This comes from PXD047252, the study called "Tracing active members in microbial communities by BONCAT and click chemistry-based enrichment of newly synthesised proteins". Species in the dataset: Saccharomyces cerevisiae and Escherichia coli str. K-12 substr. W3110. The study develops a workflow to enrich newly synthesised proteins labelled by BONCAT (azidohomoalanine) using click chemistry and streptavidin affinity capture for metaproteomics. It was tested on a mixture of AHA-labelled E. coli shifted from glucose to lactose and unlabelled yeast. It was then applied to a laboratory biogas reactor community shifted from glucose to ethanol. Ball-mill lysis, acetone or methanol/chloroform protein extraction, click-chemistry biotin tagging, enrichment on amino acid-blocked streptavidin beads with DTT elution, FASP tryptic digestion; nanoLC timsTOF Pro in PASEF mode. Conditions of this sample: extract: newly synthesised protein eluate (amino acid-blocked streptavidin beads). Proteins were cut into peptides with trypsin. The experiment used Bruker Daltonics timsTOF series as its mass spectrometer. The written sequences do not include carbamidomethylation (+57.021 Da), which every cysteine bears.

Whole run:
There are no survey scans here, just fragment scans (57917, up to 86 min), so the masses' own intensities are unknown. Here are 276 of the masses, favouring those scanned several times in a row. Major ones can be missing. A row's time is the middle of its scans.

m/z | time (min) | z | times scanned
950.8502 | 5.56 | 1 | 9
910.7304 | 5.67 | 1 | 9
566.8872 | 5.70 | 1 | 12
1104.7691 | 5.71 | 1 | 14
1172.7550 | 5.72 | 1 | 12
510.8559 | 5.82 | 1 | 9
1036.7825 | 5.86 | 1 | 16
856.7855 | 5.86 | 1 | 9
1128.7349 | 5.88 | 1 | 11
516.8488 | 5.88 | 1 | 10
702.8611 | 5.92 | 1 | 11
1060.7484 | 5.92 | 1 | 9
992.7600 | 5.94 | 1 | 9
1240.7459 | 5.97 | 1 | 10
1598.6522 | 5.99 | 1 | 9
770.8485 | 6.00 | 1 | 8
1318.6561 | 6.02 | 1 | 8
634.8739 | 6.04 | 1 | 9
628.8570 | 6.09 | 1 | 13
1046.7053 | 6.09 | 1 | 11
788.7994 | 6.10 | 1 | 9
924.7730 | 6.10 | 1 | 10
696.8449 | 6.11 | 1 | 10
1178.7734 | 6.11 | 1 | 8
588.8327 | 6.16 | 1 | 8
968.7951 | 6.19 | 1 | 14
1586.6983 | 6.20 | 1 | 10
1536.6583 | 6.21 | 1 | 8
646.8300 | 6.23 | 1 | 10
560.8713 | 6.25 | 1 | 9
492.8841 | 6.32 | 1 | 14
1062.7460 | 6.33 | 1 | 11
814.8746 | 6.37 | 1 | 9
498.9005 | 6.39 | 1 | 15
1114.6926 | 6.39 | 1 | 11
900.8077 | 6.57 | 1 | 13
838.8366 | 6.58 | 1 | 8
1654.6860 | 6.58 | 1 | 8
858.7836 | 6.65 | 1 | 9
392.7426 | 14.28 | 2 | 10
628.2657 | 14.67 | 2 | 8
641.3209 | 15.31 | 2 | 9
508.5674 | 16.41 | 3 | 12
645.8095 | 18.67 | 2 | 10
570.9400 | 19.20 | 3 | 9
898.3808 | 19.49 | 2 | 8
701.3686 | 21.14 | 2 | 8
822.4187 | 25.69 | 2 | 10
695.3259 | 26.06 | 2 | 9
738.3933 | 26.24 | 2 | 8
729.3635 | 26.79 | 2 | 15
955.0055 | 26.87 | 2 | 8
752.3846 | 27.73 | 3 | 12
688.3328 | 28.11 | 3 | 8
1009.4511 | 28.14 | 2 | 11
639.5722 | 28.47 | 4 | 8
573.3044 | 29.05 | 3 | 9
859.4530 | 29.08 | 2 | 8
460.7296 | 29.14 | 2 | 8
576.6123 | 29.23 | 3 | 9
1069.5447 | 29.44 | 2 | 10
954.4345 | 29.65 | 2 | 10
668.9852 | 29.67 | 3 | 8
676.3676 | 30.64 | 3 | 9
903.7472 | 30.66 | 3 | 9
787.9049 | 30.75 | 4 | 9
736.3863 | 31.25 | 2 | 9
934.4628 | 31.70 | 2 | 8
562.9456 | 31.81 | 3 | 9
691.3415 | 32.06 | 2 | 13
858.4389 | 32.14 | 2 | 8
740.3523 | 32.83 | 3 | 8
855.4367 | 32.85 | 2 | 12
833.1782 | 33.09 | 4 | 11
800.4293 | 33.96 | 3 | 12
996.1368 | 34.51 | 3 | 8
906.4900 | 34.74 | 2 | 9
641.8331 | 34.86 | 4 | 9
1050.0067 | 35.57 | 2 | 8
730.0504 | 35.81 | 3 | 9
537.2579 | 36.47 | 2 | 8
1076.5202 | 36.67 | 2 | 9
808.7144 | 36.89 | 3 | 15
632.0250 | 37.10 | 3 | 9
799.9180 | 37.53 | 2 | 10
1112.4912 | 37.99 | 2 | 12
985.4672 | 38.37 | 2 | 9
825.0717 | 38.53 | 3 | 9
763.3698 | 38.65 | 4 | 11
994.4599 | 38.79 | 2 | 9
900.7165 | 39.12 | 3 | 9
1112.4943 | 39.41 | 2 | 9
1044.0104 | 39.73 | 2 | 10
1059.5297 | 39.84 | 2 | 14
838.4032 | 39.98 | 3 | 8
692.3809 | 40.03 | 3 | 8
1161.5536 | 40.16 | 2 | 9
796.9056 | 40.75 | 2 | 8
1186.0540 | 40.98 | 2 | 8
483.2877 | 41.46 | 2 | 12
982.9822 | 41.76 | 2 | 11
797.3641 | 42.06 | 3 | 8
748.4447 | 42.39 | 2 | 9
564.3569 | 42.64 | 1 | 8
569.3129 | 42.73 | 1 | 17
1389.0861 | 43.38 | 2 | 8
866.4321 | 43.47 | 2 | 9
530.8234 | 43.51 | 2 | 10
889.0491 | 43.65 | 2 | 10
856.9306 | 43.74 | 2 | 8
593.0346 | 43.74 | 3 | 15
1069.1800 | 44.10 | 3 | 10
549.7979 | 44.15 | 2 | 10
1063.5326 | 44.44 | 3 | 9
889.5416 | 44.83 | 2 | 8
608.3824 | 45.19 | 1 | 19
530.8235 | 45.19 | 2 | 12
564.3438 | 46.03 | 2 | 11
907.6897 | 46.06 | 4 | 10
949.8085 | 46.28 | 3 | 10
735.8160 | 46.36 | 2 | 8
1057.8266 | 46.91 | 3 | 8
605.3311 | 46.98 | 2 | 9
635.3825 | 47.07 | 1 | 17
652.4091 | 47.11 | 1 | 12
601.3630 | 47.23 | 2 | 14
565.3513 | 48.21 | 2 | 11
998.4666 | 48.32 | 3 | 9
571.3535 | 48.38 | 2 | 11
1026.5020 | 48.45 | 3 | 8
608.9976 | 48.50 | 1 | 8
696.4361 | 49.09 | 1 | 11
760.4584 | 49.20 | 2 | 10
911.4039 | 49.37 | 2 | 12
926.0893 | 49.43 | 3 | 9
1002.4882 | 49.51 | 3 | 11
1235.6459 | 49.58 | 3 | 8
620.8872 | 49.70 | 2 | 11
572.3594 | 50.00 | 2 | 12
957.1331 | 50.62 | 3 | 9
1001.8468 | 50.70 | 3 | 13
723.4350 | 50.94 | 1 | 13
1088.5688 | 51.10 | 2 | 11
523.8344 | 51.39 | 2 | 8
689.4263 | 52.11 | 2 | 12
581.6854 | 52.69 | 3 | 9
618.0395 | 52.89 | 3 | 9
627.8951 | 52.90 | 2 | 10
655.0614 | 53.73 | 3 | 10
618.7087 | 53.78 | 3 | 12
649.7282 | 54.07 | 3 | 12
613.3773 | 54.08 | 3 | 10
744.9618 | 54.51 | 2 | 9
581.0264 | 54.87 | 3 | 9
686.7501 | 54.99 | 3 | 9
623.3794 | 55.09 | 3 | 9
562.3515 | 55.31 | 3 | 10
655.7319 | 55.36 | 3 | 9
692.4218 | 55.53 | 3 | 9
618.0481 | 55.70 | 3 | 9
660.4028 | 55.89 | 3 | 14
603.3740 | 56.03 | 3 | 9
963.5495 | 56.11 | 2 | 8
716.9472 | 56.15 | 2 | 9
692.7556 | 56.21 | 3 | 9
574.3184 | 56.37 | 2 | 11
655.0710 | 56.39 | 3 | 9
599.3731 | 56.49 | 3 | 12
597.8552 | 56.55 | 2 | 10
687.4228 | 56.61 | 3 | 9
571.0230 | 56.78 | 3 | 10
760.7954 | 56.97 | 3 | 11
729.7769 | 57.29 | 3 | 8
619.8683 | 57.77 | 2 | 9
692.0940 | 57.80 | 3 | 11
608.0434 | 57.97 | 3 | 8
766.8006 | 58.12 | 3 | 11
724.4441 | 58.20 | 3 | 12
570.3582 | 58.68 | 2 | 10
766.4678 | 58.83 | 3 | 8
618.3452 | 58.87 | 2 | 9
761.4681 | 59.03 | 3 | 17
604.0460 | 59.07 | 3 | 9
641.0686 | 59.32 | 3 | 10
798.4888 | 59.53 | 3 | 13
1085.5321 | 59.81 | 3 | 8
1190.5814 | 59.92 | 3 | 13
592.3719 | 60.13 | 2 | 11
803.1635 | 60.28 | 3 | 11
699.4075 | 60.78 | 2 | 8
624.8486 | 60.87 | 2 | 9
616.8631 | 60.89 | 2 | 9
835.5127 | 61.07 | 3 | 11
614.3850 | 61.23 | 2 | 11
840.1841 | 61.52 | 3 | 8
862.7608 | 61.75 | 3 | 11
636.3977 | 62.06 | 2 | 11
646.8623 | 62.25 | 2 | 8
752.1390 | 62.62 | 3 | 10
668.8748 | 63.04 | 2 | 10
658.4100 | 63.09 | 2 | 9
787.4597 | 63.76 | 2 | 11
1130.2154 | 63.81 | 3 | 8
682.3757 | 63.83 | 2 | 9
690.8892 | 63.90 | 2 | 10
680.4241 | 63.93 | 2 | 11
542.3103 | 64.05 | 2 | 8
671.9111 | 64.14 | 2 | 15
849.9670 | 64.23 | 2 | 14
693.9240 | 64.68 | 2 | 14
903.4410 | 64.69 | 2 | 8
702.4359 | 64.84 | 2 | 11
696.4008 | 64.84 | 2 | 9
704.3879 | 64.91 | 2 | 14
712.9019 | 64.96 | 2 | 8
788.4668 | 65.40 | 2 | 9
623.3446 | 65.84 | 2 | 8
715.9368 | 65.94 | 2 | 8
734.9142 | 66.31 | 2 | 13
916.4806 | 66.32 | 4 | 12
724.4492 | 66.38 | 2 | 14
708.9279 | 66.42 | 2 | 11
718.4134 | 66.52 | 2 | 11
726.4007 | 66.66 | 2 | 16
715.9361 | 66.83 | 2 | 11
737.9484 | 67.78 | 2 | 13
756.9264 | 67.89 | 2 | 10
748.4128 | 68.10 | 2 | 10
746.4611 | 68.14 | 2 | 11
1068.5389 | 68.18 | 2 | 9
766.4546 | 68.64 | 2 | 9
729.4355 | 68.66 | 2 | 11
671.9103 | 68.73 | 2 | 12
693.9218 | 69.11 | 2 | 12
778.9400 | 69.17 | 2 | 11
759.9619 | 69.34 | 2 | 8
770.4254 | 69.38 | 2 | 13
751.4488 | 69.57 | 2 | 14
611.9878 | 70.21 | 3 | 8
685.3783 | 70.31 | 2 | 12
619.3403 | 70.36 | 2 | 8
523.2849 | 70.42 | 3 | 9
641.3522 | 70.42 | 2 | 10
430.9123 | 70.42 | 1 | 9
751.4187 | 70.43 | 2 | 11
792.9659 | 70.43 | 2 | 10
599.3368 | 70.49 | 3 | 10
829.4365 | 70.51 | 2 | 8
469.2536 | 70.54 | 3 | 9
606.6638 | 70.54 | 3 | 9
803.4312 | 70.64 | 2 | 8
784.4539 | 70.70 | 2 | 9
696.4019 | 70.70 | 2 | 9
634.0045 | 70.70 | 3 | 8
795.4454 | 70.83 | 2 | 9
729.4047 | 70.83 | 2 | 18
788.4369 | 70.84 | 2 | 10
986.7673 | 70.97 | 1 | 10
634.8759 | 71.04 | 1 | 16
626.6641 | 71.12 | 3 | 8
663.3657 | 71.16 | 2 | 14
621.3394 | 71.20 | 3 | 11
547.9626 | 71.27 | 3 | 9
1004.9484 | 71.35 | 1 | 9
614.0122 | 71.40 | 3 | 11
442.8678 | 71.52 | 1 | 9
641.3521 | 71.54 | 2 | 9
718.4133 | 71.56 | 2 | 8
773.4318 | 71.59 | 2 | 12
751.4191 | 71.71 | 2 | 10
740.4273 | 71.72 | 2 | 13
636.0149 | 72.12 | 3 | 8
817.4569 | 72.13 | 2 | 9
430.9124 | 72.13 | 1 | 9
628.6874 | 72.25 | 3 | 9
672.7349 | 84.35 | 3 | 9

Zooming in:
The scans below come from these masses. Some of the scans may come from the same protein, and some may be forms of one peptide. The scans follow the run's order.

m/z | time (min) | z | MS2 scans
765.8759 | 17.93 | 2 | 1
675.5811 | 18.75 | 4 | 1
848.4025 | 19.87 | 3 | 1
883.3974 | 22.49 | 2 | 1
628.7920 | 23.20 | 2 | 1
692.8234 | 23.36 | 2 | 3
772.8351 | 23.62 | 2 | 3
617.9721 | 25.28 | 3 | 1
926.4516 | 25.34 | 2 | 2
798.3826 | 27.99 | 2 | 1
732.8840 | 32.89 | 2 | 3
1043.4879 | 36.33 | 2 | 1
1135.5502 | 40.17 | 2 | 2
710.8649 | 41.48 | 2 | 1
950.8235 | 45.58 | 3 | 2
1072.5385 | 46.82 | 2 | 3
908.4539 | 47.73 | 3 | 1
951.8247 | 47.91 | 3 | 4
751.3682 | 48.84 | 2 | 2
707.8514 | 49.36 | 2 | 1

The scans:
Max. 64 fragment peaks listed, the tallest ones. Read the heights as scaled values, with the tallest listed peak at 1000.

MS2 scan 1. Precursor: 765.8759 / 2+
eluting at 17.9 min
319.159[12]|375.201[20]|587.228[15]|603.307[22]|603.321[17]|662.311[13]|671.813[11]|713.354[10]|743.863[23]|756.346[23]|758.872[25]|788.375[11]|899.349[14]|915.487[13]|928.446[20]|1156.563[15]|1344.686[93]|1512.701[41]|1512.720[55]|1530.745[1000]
Annotation:
375.201  y3
603.307  y5
1344.686  y12
928.446  b9
1156.563  b11
1530.745  p
Peptide call: ADTAIRGQDLDEAR
Confidence in the match: possible
Competing matches: nothing close

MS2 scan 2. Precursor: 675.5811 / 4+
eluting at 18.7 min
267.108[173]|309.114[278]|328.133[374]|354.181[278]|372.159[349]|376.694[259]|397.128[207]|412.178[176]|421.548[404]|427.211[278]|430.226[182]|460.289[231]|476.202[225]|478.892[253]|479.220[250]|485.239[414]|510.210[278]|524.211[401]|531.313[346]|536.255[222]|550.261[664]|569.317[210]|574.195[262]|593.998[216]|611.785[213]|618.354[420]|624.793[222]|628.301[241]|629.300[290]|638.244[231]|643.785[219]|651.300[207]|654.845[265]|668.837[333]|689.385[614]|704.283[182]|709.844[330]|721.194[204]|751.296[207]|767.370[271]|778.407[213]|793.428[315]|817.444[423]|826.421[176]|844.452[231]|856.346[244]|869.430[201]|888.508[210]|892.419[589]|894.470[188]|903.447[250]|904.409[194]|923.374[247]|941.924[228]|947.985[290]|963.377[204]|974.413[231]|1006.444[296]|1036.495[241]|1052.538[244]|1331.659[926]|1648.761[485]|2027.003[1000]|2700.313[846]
Annotation:
531.313  y5
618.354  y6
689.385  y7
817.444  y8
421.548  b11+++
478.892  b13+++
767.370  b14++
1648.761  b15
550.261  b15+++
941.924  b17++
628.301  b17+++
Peptide call: RKAEEHISSSHGDVDYAQASAELAK
Confidence in the match: probable
Competing matches: nothing close

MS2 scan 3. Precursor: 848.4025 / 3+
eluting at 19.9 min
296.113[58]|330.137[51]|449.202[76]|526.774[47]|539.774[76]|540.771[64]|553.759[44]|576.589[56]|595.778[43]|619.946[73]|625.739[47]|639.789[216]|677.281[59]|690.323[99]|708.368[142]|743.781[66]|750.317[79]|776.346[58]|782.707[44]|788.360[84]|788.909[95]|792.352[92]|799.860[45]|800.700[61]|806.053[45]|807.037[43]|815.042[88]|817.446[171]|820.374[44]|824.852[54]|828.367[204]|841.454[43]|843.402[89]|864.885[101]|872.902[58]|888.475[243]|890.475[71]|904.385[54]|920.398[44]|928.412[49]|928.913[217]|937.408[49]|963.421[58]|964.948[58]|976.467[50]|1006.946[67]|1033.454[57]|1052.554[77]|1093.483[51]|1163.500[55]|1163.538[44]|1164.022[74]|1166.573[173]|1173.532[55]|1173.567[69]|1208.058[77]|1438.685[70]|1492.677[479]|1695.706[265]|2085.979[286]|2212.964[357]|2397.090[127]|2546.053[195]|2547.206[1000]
Annotation:
817.446  y8
888.475  y9
1166.573  y11
2085.979  y20
1208.058  y23++
708.368  b6
553.759  b10++
1163.538  b11
639.789  b12++
1492.677  b14
828.367  b15++
963.421  b18++
1006.946  b19++
2212.964  b21
2397.090  b23
1164.022  y22-NH3++
1033.454  b20-H2O++
449.202  internal VDYA
Peptide call: KAEEHISSSHGDVDYAQASAELAK
Confidence in the match: confident
Competing matches: nothing close

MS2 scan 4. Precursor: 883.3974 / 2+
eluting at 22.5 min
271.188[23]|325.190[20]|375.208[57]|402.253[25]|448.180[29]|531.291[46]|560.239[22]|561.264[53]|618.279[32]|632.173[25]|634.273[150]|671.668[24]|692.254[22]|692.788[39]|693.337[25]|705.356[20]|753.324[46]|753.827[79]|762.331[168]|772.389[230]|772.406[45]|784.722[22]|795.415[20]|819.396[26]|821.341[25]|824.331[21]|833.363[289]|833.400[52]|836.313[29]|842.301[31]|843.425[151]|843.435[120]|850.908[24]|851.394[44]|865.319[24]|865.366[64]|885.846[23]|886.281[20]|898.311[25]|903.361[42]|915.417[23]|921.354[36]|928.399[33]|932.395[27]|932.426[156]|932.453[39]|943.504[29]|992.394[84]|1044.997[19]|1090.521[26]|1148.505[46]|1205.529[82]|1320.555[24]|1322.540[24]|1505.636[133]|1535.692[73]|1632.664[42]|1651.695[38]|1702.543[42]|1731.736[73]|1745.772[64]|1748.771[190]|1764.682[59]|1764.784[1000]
Annotation:
634.273  y6
762.331  y7
833.363  y8
932.426  y9
1148.505  y11
1205.529  y12
1320.555  y13
1505.636  y15
753.324  y15++
375.208  b3
561.264  b5
618.279  b6
915.417  b9-H2O
448.180  internal FNAD
753.827  y15++ isotope
Peptide call: IFNADGSEVAQCGNGAR
Confidence in the match: confident
Competing matches: nothing close

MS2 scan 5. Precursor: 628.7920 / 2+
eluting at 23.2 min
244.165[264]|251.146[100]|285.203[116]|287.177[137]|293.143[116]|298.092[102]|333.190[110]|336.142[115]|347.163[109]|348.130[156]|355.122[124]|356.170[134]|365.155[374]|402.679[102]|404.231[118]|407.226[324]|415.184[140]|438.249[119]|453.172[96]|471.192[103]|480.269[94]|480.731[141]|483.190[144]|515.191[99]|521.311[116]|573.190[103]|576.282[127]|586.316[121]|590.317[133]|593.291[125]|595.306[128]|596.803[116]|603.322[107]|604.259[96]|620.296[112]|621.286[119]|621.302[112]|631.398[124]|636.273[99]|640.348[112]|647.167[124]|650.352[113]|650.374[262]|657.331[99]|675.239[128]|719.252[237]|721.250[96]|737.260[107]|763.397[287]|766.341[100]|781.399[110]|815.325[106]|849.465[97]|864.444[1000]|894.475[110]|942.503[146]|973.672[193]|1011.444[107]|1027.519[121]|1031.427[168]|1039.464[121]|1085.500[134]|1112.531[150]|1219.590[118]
Annotation:
244.165  y2
407.226  y3
763.397  y6
864.444  y7
1027.519  y8
737.260  b7
719.252  b7-H2O
Peptide call: GGDYTNEIYPK
Confidence in the match: confident
Competing matches: nothing close

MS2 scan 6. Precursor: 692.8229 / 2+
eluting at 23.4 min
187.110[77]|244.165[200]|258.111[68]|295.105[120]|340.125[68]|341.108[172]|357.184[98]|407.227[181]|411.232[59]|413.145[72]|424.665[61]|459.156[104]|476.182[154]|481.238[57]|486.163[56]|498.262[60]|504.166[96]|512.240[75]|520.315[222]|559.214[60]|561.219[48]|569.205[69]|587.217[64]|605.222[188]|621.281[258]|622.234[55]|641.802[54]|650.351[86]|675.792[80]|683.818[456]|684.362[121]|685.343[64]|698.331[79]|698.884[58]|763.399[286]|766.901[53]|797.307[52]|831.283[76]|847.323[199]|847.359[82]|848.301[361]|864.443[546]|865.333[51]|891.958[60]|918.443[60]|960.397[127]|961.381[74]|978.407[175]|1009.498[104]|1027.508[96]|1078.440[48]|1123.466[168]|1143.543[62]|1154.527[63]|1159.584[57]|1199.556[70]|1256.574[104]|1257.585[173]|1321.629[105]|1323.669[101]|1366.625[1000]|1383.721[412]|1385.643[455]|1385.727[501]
Relative to scan 5, this peptide measures about 128.06 Da heavier. Recurring here: scan 5's y2, y3, y6, y7 and y8. Shifted by that mass: scan 5's b7 to 865.333 (b8 here).
Annotation:
244.165  y2
407.227  y3
520.315  y4
763.399  y6
864.443  y7
1027.508  y8
1199.556  y10
1256.574  y11
865.333  b8
978.407  b9
1009.498  y8-H2O
340.125  b4-H2O
341.108  b4-NH3
504.166  b5-NH3
605.222  b6-NH3
847.323  b8-H2O
848.301  b8-NH3
960.397  b9-H2O
961.381  b9-NH3
1123.466  b10-H2O
683.818  p-H2O++
Peptide call: QGGDYTNEIYPK
Confidence in the match: confident
Competing matches: nothing close

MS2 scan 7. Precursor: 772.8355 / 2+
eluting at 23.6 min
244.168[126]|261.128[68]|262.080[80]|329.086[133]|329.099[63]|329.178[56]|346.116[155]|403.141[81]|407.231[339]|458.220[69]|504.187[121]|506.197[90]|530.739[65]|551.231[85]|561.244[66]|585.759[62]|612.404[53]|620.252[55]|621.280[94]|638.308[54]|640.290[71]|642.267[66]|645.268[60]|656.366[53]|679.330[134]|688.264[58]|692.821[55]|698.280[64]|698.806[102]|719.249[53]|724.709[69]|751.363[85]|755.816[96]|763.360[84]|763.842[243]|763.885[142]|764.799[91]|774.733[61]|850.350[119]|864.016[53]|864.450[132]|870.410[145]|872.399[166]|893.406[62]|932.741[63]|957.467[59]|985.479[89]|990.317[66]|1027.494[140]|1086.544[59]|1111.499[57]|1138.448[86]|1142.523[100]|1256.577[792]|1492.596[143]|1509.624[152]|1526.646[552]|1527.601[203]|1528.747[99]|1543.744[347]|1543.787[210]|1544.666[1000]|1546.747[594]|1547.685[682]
Against scan 6, this peptide measures about 160.03 Da heavier. The peaks in common include that scan's y2, y3, y7, y8 and y11. Moved by the same mass: that scan's b9 to 1138.448 (b10 here).
Annotation:
244.168  y2
407.231  y3
864.450  y7
1027.494  y8
1142.523  y9
1256.577  y11
692.821  y12++
346.116  b3
403.141  b4
1138.448  b10
329.086  b3-NH3
763.842  p-H2O++
1544.666  p
Peptide call: CQGGDYTNEIYPK
Confidence in the match: confident
Competing matches: nothing close

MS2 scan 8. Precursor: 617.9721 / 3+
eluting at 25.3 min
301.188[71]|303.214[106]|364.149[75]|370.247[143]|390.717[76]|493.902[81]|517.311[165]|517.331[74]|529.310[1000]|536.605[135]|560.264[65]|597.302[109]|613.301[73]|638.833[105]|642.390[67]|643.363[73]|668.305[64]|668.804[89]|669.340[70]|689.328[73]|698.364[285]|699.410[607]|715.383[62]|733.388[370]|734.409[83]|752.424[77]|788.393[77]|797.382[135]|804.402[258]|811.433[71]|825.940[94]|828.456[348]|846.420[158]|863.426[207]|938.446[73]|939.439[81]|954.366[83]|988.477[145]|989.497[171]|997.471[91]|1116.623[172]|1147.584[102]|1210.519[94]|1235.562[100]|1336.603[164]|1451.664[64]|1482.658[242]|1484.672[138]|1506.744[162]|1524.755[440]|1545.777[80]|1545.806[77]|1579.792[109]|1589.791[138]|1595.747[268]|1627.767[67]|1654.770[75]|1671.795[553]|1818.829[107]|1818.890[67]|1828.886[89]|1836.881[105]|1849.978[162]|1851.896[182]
Annotation:
303.214  y2
529.310  y4
642.390  y5
699.410  y6
828.456  y7
988.477  y8
560.264  y9++
668.305  y11++
1482.658  y12
1595.747  y13
370.247  b4
517.311  b5
733.388  b7
1210.519  b11
811.433  y7-NH3
715.383  b7-H2O
846.420  b8-H2O
1851.896  p
364.149  internal FTD
668.804  y11++ isotope
Peptide call: AGKLFTDMCEGLPEKR
Confidence in the match: confident
Competing matches: nothing close

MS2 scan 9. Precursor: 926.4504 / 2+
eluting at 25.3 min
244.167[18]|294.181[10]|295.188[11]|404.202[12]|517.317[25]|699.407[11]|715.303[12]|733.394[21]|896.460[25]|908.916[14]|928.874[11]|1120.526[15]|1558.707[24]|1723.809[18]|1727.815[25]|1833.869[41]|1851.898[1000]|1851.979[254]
Same neutral mass as scan 8, at another charge and at about the same time. Recurring here: that scan's b5, b7 and y6.
Annotation:
699.407  y6
517.317  b5
733.394  b7
1851.898  p
Peptide call: AGKLFTDMCEGLPEKR
Confidence in the match: possible
Competing matches: nothing close

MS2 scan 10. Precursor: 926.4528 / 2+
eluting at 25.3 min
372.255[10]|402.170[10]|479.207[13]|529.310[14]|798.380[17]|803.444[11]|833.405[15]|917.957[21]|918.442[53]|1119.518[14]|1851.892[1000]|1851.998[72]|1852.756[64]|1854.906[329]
Annotation:
529.310  y4
1119.518  y9
798.380  y13++
917.957  p-NH3++
Peptide call: AGKLFTDMCEGLPEKR
Confidence in the match: possible
Competing matches: nothing close

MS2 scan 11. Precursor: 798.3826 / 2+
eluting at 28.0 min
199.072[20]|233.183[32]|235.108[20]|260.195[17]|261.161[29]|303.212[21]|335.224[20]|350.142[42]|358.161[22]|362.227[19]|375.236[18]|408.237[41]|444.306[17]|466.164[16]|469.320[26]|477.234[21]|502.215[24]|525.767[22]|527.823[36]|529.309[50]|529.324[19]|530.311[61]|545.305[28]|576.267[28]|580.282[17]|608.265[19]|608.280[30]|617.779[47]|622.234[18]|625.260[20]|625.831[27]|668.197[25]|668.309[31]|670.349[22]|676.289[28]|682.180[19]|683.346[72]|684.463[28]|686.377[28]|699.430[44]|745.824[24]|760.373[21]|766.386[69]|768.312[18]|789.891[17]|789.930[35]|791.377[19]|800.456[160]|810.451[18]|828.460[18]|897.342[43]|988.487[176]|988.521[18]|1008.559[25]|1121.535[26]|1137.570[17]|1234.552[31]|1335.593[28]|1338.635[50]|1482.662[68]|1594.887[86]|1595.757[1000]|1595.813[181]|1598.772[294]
Against scan 8, the neutral mass is about 256.14 Da lighter. The peaks in common include scan 8's y2, y4, y7, y8, y11++ and y12. Moved by the same mass: scan 8's b5 to 261.161 (b2 here), b7 to 477.234 (b4 here).
Annotation:
303.212  y2
529.309  y4
828.460  y7
988.487  y8
1234.552  y10
617.779  y10++
1335.593  y11
668.309  y11++
1482.662  y12
261.161  b2
477.234  b4
608.280  b5
768.312  b6
897.342  b7
810.451  y7-H2O
580.282  a5
1595.757  p
Peptide call: LFTDMCEGLPEKR
Confidence in the match: confident
Competing matches: nothing close

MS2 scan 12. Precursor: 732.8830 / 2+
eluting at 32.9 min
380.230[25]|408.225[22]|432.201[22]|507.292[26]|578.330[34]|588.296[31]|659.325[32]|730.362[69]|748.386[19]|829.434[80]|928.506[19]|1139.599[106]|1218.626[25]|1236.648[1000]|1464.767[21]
Annotation:
432.201  y3
588.296  y5
659.325  y6
730.362  y7
829.434  y8
928.506  y9
1139.599  y11
1236.648  y12
1464.767  p
408.225  internal PPNV
507.292  internal PPNVV
578.330  internal PPNVVA
Peptide call: DIPPNVVAAGVPCR
Confidence in the match: confident
Competing matches: nothing close

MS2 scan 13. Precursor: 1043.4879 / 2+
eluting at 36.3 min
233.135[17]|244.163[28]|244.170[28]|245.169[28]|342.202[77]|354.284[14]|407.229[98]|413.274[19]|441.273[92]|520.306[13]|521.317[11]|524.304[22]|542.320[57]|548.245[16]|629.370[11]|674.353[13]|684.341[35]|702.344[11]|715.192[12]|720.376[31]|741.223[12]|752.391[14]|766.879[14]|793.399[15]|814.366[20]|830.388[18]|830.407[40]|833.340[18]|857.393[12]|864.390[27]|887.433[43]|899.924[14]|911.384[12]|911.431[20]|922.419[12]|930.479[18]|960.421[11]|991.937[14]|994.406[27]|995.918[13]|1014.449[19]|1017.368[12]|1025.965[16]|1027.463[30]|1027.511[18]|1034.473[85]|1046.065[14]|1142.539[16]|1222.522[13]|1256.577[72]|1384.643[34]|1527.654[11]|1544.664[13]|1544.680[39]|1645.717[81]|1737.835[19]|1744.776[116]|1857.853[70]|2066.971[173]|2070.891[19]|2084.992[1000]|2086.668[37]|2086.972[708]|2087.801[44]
Relative to scan 7, this peptide measures about 541.30 Da heavier. Recurring here: that scan's y2, y3, y8, y9 and y11. Shifted by that mass: that scan's b3 to 887.433 (b8 here).
Annotation:
244.163  y2
407.229  y3
520.306  y4
1027.511  y8
1142.539  y9
1256.577  y11
1384.643  y12
1544.664  y13
1645.717  y14
1744.776  y15
1857.853  y16
342.202  b3
441.273  b4
542.320  b5
702.344  b6
830.407  b7
887.433  b8
1222.522  b11
1527.654  y13-NH3
814.366  y14-H2O++
864.390  y15-NH3++
524.304  b5-H2O
684.341  b6-H2O
413.274  a4
674.353  a6
1034.473  p-H2O++
Peptide call: DIIVTCQGGDYTNEIYPK
Confidence in the match: confident
Competing matches: nothing close

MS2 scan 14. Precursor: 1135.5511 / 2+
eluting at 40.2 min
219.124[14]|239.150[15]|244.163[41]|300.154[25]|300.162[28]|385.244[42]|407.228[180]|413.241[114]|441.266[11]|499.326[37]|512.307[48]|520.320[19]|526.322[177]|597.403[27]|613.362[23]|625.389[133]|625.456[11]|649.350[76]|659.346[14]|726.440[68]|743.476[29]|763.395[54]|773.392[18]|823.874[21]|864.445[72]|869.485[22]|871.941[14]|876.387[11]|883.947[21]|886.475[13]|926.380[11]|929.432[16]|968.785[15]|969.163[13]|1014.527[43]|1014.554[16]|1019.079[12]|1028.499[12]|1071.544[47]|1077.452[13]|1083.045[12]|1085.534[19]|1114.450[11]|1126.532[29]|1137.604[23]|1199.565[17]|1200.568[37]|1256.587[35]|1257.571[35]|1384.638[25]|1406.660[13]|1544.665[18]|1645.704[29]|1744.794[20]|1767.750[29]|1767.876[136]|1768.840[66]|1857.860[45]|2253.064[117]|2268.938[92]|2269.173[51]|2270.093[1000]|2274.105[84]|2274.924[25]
Compared with scan 13, the neutral mass is about 184.13 Da heavier. Shared peaks include that scan's y2, y3, y11, y12, y13, y14, y15 and y16. Shifted by that mass: scan 13's b3 to 526.322 (b5 here), b4 to 625.389 (b6 here), b5 to 726.440 (b7 here), b6 to 886.475 (b8 here), b7 to 1014.527 (b9 here).
Annotation:
244.163  y2
407.228  y3
520.320  y4
649.350  y5
763.395  y6
864.445  y7
1199.565  y10
1256.587  y11
1384.638  y12
1544.665  y13
1645.704  y14
1744.794  y15
1857.860  y16
929.432  y16++
300.154  b3
413.241  b4
526.322  b5
625.389  b6
726.440  b7
886.475  b8
1014.527  b9
1071.544  b10
1406.660  b13
385.244  a4
1126.532  p-H2O++
2270.093  p
Peptide call: ALDIIVTCQGGDYTNEIYPK
Confidence in the match: confident
Competing matches: nothing close

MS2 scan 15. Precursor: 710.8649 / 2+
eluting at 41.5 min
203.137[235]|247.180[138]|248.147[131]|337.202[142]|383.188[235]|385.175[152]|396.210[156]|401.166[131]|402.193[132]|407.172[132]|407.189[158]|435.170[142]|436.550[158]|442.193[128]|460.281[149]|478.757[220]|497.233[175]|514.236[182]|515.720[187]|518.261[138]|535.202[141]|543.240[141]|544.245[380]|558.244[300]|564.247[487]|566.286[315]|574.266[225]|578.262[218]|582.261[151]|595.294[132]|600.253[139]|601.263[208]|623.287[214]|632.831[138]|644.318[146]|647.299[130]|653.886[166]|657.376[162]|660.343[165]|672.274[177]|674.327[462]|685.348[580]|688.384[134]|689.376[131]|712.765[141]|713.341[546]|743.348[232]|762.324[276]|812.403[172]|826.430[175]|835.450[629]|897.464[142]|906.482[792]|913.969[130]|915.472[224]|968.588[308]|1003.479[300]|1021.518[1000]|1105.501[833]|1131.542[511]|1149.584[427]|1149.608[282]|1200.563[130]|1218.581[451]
Annotation:
460.281  y4
688.384  y6
835.450  y7
906.482  y8
1021.518  y9
1149.584  y10
566.286  y10-H2O++
383.188  b4-NH3
497.233  b5-H2O
Peptide call: GTLQDAFDLEALK
Confidence in the match: confident
Competing matches: nothing close

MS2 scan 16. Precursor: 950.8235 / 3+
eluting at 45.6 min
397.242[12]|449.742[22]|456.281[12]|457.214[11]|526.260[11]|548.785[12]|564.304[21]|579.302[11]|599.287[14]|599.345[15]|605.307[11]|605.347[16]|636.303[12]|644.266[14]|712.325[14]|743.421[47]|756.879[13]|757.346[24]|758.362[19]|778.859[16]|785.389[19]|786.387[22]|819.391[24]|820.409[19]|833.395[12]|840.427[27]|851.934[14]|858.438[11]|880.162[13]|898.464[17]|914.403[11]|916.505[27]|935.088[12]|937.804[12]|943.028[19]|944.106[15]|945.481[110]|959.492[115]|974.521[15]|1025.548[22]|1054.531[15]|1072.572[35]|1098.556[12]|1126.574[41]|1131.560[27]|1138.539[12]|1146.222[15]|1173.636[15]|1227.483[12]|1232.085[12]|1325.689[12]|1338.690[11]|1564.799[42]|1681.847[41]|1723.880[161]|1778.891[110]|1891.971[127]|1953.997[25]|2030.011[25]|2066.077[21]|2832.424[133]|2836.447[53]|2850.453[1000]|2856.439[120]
Annotation:
743.421  y7
858.438  y8
959.492  y9
1072.572  y10
2066.077  y19
785.389  b7
898.464  b8
449.742  b8++
1126.574  b10
1564.799  b14
840.427  b15++
1778.891  b16
1891.971  b17
1054.531  b19++
1338.690  b25++
1173.636  y22-NH3++
2850.453  p
Peptide call: M(+15.99)KD(-18.01)DAIIILDPVNQDVITDGLNNGIR
Confidence in the match: unlikely
Competing matches: M(+15.99)KDD(-18.01)AIIILDPVNQDVITDGLNNGIR (unlikely)
These differ only in where the modification sits.

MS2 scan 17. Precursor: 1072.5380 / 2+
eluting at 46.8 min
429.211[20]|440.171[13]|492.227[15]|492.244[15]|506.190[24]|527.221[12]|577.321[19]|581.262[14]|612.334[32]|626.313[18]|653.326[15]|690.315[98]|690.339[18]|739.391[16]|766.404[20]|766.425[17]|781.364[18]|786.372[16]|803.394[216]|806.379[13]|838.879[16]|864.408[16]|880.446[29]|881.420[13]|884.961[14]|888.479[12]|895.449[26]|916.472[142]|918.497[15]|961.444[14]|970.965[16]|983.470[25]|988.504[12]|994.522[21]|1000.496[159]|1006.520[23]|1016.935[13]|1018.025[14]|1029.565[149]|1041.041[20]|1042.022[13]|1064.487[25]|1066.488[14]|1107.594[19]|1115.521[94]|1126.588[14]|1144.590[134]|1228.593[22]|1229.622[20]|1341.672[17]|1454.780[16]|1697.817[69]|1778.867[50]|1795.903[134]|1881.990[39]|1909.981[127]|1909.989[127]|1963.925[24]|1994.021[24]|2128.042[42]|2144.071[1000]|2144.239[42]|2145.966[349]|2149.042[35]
Annotation:
690.339  y6
1000.496  y9
1115.521  y10
1228.593  y11
1341.672  y12
506.190  b4
690.315  b6
803.394  b7
916.472  b8
1029.565  b9
1144.590  b10
1454.780  b13
1697.817  b15
1909.989  b17
983.470  y9-NH3
626.313  b6-CH4SO
786.372  b7-NH3
1126.588  b10-H2O
1778.867  b16-H2O
1994.021  b18-NH3
888.479  a8
1881.990  a17
2144.071  p
653.326  internal PVNQDV
Peptide call: M(+15.99)KDDAIIILDPVNQDVITD
Confidence in the match: confident
Competing matches: nothing close

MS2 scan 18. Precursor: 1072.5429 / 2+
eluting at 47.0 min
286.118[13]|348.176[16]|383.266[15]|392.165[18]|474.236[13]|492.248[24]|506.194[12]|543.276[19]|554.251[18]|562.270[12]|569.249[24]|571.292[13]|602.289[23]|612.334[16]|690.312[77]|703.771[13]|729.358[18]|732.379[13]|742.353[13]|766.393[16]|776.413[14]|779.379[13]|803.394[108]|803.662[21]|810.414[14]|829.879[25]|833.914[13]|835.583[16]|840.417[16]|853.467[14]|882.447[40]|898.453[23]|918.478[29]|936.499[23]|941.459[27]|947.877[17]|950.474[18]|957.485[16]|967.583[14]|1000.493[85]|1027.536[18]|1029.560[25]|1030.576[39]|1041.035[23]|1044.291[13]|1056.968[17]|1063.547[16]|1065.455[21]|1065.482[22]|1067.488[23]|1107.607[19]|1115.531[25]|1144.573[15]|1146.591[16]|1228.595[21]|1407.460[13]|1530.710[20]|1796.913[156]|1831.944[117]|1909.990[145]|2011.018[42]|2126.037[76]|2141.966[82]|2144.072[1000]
Same precursor as scan 17 and at about the same time. The peaks in common include scan 17's b6, b7, b9, b10, b17, y9, y10 and y11.
Annotation:
348.176  y3
562.270  y5
1000.493  y9
1115.531  y10
1228.595  y11
506.194  b4
690.312  b6
803.394  b7
1029.560  b9
1144.573  b10
1796.913  b16
1909.990  b17
2011.018  b18
840.417  b15-H2O++
1063.547  p-H2O++
2144.072  p
Peptide call: M(+15.99)KDDAIIILDPVNQDVITD
Confidence in the match: confident
Competing matches: nothing close

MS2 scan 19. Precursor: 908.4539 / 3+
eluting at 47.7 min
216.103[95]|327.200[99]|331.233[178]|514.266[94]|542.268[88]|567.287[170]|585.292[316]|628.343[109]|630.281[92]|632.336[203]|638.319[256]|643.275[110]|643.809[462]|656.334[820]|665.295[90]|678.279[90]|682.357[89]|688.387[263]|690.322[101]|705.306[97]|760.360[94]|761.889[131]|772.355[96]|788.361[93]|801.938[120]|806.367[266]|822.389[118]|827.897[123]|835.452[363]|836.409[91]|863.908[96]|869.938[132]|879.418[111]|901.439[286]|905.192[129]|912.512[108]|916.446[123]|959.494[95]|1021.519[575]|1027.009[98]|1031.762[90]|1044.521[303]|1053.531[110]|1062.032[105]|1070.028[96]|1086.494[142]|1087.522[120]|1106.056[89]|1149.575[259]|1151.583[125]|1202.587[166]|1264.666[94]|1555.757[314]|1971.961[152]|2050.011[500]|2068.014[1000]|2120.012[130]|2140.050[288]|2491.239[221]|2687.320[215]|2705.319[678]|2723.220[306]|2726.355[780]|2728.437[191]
Against scan 15, this peptide measures about 1302.62 Da heavier. Recurring here: scan 15's y6, y7, y9 and y10.
Annotation:
331.233  y3
688.387  y6
835.452  y7
1021.519  y9
1149.575  y10
682.357  y12++
2068.014  y20
1070.028  y21++
514.266  b5
585.292  b6
656.334  b7
1044.521  b11
1202.587  b13
2050.011  y20-H2O
2491.239  y25-NH3
567.287  b6-H2O
638.319  b7-H2O
628.343  a7
Peptide call: SQLGQAAPSFGGTTGTLQDAFDLEALK
Confidence in the match: probable
Competing matches: nothing close

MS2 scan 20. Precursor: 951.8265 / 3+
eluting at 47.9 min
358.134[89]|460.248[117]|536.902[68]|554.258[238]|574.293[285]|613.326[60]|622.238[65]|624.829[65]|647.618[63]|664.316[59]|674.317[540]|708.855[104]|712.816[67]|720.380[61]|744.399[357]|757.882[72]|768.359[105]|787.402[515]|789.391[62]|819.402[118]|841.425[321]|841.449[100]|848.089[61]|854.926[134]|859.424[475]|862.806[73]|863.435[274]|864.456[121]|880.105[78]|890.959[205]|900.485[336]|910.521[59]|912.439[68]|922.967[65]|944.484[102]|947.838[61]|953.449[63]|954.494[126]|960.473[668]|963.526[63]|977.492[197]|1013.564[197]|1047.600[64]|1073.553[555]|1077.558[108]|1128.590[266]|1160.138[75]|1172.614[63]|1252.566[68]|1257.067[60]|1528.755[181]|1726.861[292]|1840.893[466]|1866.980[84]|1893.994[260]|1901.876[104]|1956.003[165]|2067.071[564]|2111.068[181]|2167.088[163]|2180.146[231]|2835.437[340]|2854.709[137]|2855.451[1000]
Annotation:
460.248  y4
574.293  y5
744.399  y7
859.424  y8
960.473  y9
1073.553  y10
1172.614  y11
863.435  y16++
1840.893  y17
977.492  y18++
2067.071  y19
2180.146  y20
674.317  b6
787.402  b7
900.485  b8
1013.564  b9
1128.590  b10
613.326  b11++
841.425  b15++
890.959  b16++
1893.994  b17
2167.088  b20
854.926  y16-NH3++
912.439  y17-NH3++
358.134  internal NQD
554.258  internal PVNQD
Peptide call: MKDDAIIILDPVNQDVITDGLNN(+0.98)GIR
Confidence in the match: probable
Competing matches: nothing close

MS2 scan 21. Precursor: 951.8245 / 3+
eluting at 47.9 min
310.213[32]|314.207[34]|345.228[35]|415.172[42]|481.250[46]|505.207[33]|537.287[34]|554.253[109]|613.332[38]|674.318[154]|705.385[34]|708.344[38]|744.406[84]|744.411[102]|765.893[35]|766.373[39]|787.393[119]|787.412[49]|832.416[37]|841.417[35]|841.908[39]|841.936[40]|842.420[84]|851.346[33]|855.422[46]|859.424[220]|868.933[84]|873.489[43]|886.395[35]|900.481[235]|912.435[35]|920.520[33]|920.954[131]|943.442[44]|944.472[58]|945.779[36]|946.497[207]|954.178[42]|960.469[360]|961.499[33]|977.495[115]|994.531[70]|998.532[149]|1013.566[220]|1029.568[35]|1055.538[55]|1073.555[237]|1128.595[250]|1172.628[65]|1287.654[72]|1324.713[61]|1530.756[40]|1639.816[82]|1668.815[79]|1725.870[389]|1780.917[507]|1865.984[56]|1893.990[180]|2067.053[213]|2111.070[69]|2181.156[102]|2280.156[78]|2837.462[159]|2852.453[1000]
Same precursor as scan 20 and at about the same time. Shared peaks include that scan's b17, y7, y8, y9, y10, y11, y18++ and y19.
Annotation:
345.228  y3
744.406  y7
859.424  y8
960.469  y9
1073.555  y10
537.287  y10++
1172.628  y11
1287.654  y12
1725.870  y16
920.954  y17++
977.495  y18++
2067.053  y19
674.318  b6
787.393  b7
900.481  b8
1013.566  b9
1128.595  b10
613.332  b11++
1324.713  b12
841.417  b15++
1780.917  b16
1893.990  b17
1055.538  b19++
2280.156  b21
943.442  y9-NH3
912.435  y17-NH3++
832.416  b15-H2O++
314.207  internal VIT
554.253  internal PVNQD
Peptide call: MKDDAIIILDPVNQDVITDGLNN(+0.98)GIR
Confidence in the match: probable
Competing matches: MKDDAIIILDPVNQDVITDGLN(+0.98)NGIR (unlikely)
These differ only in where the modification sits.

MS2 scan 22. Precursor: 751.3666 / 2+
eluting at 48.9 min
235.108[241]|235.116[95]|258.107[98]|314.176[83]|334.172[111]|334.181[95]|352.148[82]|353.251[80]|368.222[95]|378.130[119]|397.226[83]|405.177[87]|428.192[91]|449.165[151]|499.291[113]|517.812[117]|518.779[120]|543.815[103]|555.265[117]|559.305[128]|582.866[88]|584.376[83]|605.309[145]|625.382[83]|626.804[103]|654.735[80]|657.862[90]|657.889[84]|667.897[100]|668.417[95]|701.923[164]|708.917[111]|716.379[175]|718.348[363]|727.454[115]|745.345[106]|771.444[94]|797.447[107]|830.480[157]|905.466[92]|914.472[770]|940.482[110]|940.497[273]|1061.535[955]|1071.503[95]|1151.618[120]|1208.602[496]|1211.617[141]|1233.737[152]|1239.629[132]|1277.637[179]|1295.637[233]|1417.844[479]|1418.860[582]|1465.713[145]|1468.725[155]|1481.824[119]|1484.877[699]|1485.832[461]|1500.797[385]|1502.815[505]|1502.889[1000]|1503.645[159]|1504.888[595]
Annotation:
940.482  y8
1239.629  y11
378.130  b3
449.165  b4
718.348  b6
914.472  b8
1061.535  b9
1208.602  b10
1295.637  b11
518.779  y9-NH3++
235.108  a2
Peptide call: DFDAIRPVFFSTS
Confidence in the match: confident
Competing matches: nothing close

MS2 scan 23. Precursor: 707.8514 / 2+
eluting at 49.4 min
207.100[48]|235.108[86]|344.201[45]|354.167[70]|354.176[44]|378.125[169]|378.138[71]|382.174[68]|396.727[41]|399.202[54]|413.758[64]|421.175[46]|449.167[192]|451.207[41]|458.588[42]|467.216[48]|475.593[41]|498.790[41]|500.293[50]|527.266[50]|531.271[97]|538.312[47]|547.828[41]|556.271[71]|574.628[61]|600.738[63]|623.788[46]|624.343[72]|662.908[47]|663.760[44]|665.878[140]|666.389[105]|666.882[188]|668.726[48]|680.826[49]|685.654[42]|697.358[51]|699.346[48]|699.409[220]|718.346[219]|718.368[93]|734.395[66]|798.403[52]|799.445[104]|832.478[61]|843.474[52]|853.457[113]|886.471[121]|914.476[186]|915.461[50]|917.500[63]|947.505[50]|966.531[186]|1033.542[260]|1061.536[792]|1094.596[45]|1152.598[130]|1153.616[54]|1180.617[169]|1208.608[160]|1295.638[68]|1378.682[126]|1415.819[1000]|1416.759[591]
Compared with scan 22, the neutral mass is about 87.03 Da lighter. Recurring here: that scan's b3, b4, b6, b8, b9, b10 and b11. Moved by the same mass: scan 22's y8 to 853.457 (y7 here), y11 to 1152.598 (y10 here).
Annotation:
207.100  y2
354.167  y3
697.358  y6
853.457  y7
966.531  y8
1152.598  y10
378.125  b3
449.167  b4
718.346  b6
914.476  b8
1061.536  b9
531.271  b9++
1208.608  b10
1295.638  b11
399.202  b7-H2O++
235.108  a2
886.471  a8
1033.542  a9
1180.617  a10
699.346  p-NH3++
382.174  internal FFS
Peptide call: DFDAIRPVFFST
Confidence in the match: confident
Competing matches: nothing close

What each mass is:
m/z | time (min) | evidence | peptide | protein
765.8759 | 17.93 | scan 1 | ADTAIRGQDLDEAR (uncertain) | atpC, if the peptide is right
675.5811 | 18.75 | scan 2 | RKAEEHISSSHGDVDYAQASAELAK | atpC
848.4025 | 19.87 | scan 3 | KAEEHISSSHGDVDYAQASAELAK | atpC
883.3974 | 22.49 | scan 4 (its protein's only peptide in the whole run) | IFNADGSEVAQCGNGAR | dapF (rests on one peptide)
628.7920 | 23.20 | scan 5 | GGDYTNEIYPK | asd
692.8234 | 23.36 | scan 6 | QGGDYTNEIYPK | asd
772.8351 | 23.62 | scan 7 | CQGGDYTNEIYPK | asd
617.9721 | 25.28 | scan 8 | AGKLFTDMCEGLPEKR | lacA
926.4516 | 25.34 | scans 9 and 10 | AGKLFTDMCEGLPEKR (uncertain) | lacA, if the peptide is right
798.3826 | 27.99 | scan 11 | LFTDMCEGLPEKR | lacA
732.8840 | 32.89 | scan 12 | DIPPNVVAAGVPCR | lacA
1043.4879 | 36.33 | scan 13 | DIIVTCQGGDYTNEIYPK | asd
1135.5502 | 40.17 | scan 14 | ALDIIVTCQGGDYTNEIYPK | asd
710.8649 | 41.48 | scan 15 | GTLQDAFDLEALK | asd
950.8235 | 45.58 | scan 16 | M(+15.99)KD(-18.01)DAIIILDPVNQDVITDGLNNGIR (only a guess) | asd, if the peptide is right
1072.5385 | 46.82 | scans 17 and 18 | M(+15.99)KDDAIIILDPVNQDVITD | asd
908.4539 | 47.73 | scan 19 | SQLGQAAPSFGGTTGTLQDAFDLEALK | asd
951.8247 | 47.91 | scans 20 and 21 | MKDDAIIILDPVNQDVITDGLNN(+0.98)GIR | asd
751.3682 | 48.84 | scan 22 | DFDAIRPVFFSTS | asd
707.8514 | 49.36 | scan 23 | DFDAIRPVFFST | asd

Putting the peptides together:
- Scans 2 and 3: 2 peptides of ATP synthase epsilon chain (atpC, P58646). These scans cover residues 100-124 of its 139 residues. Scan 1 may belong here too.
- Scans 5, 6, 7, 13, 14, 15, 17, 18, 19, 20, 21, 22 and 23: 11 peptides of Aspartate-semialdehyde dehydrogenase (asd, P0A9R0). These scans cover residues 26-84 and 103-128 of its 367 residues. Scan 16 may belong here too.
- Scans 8, 11 and 12: 3 peptides of Galactoside O-acetyltransferase (lacA, P07464). These scans cover residues 11-26 and 167-180 of its 203 residues. Scans 9 and 10 may belong here too.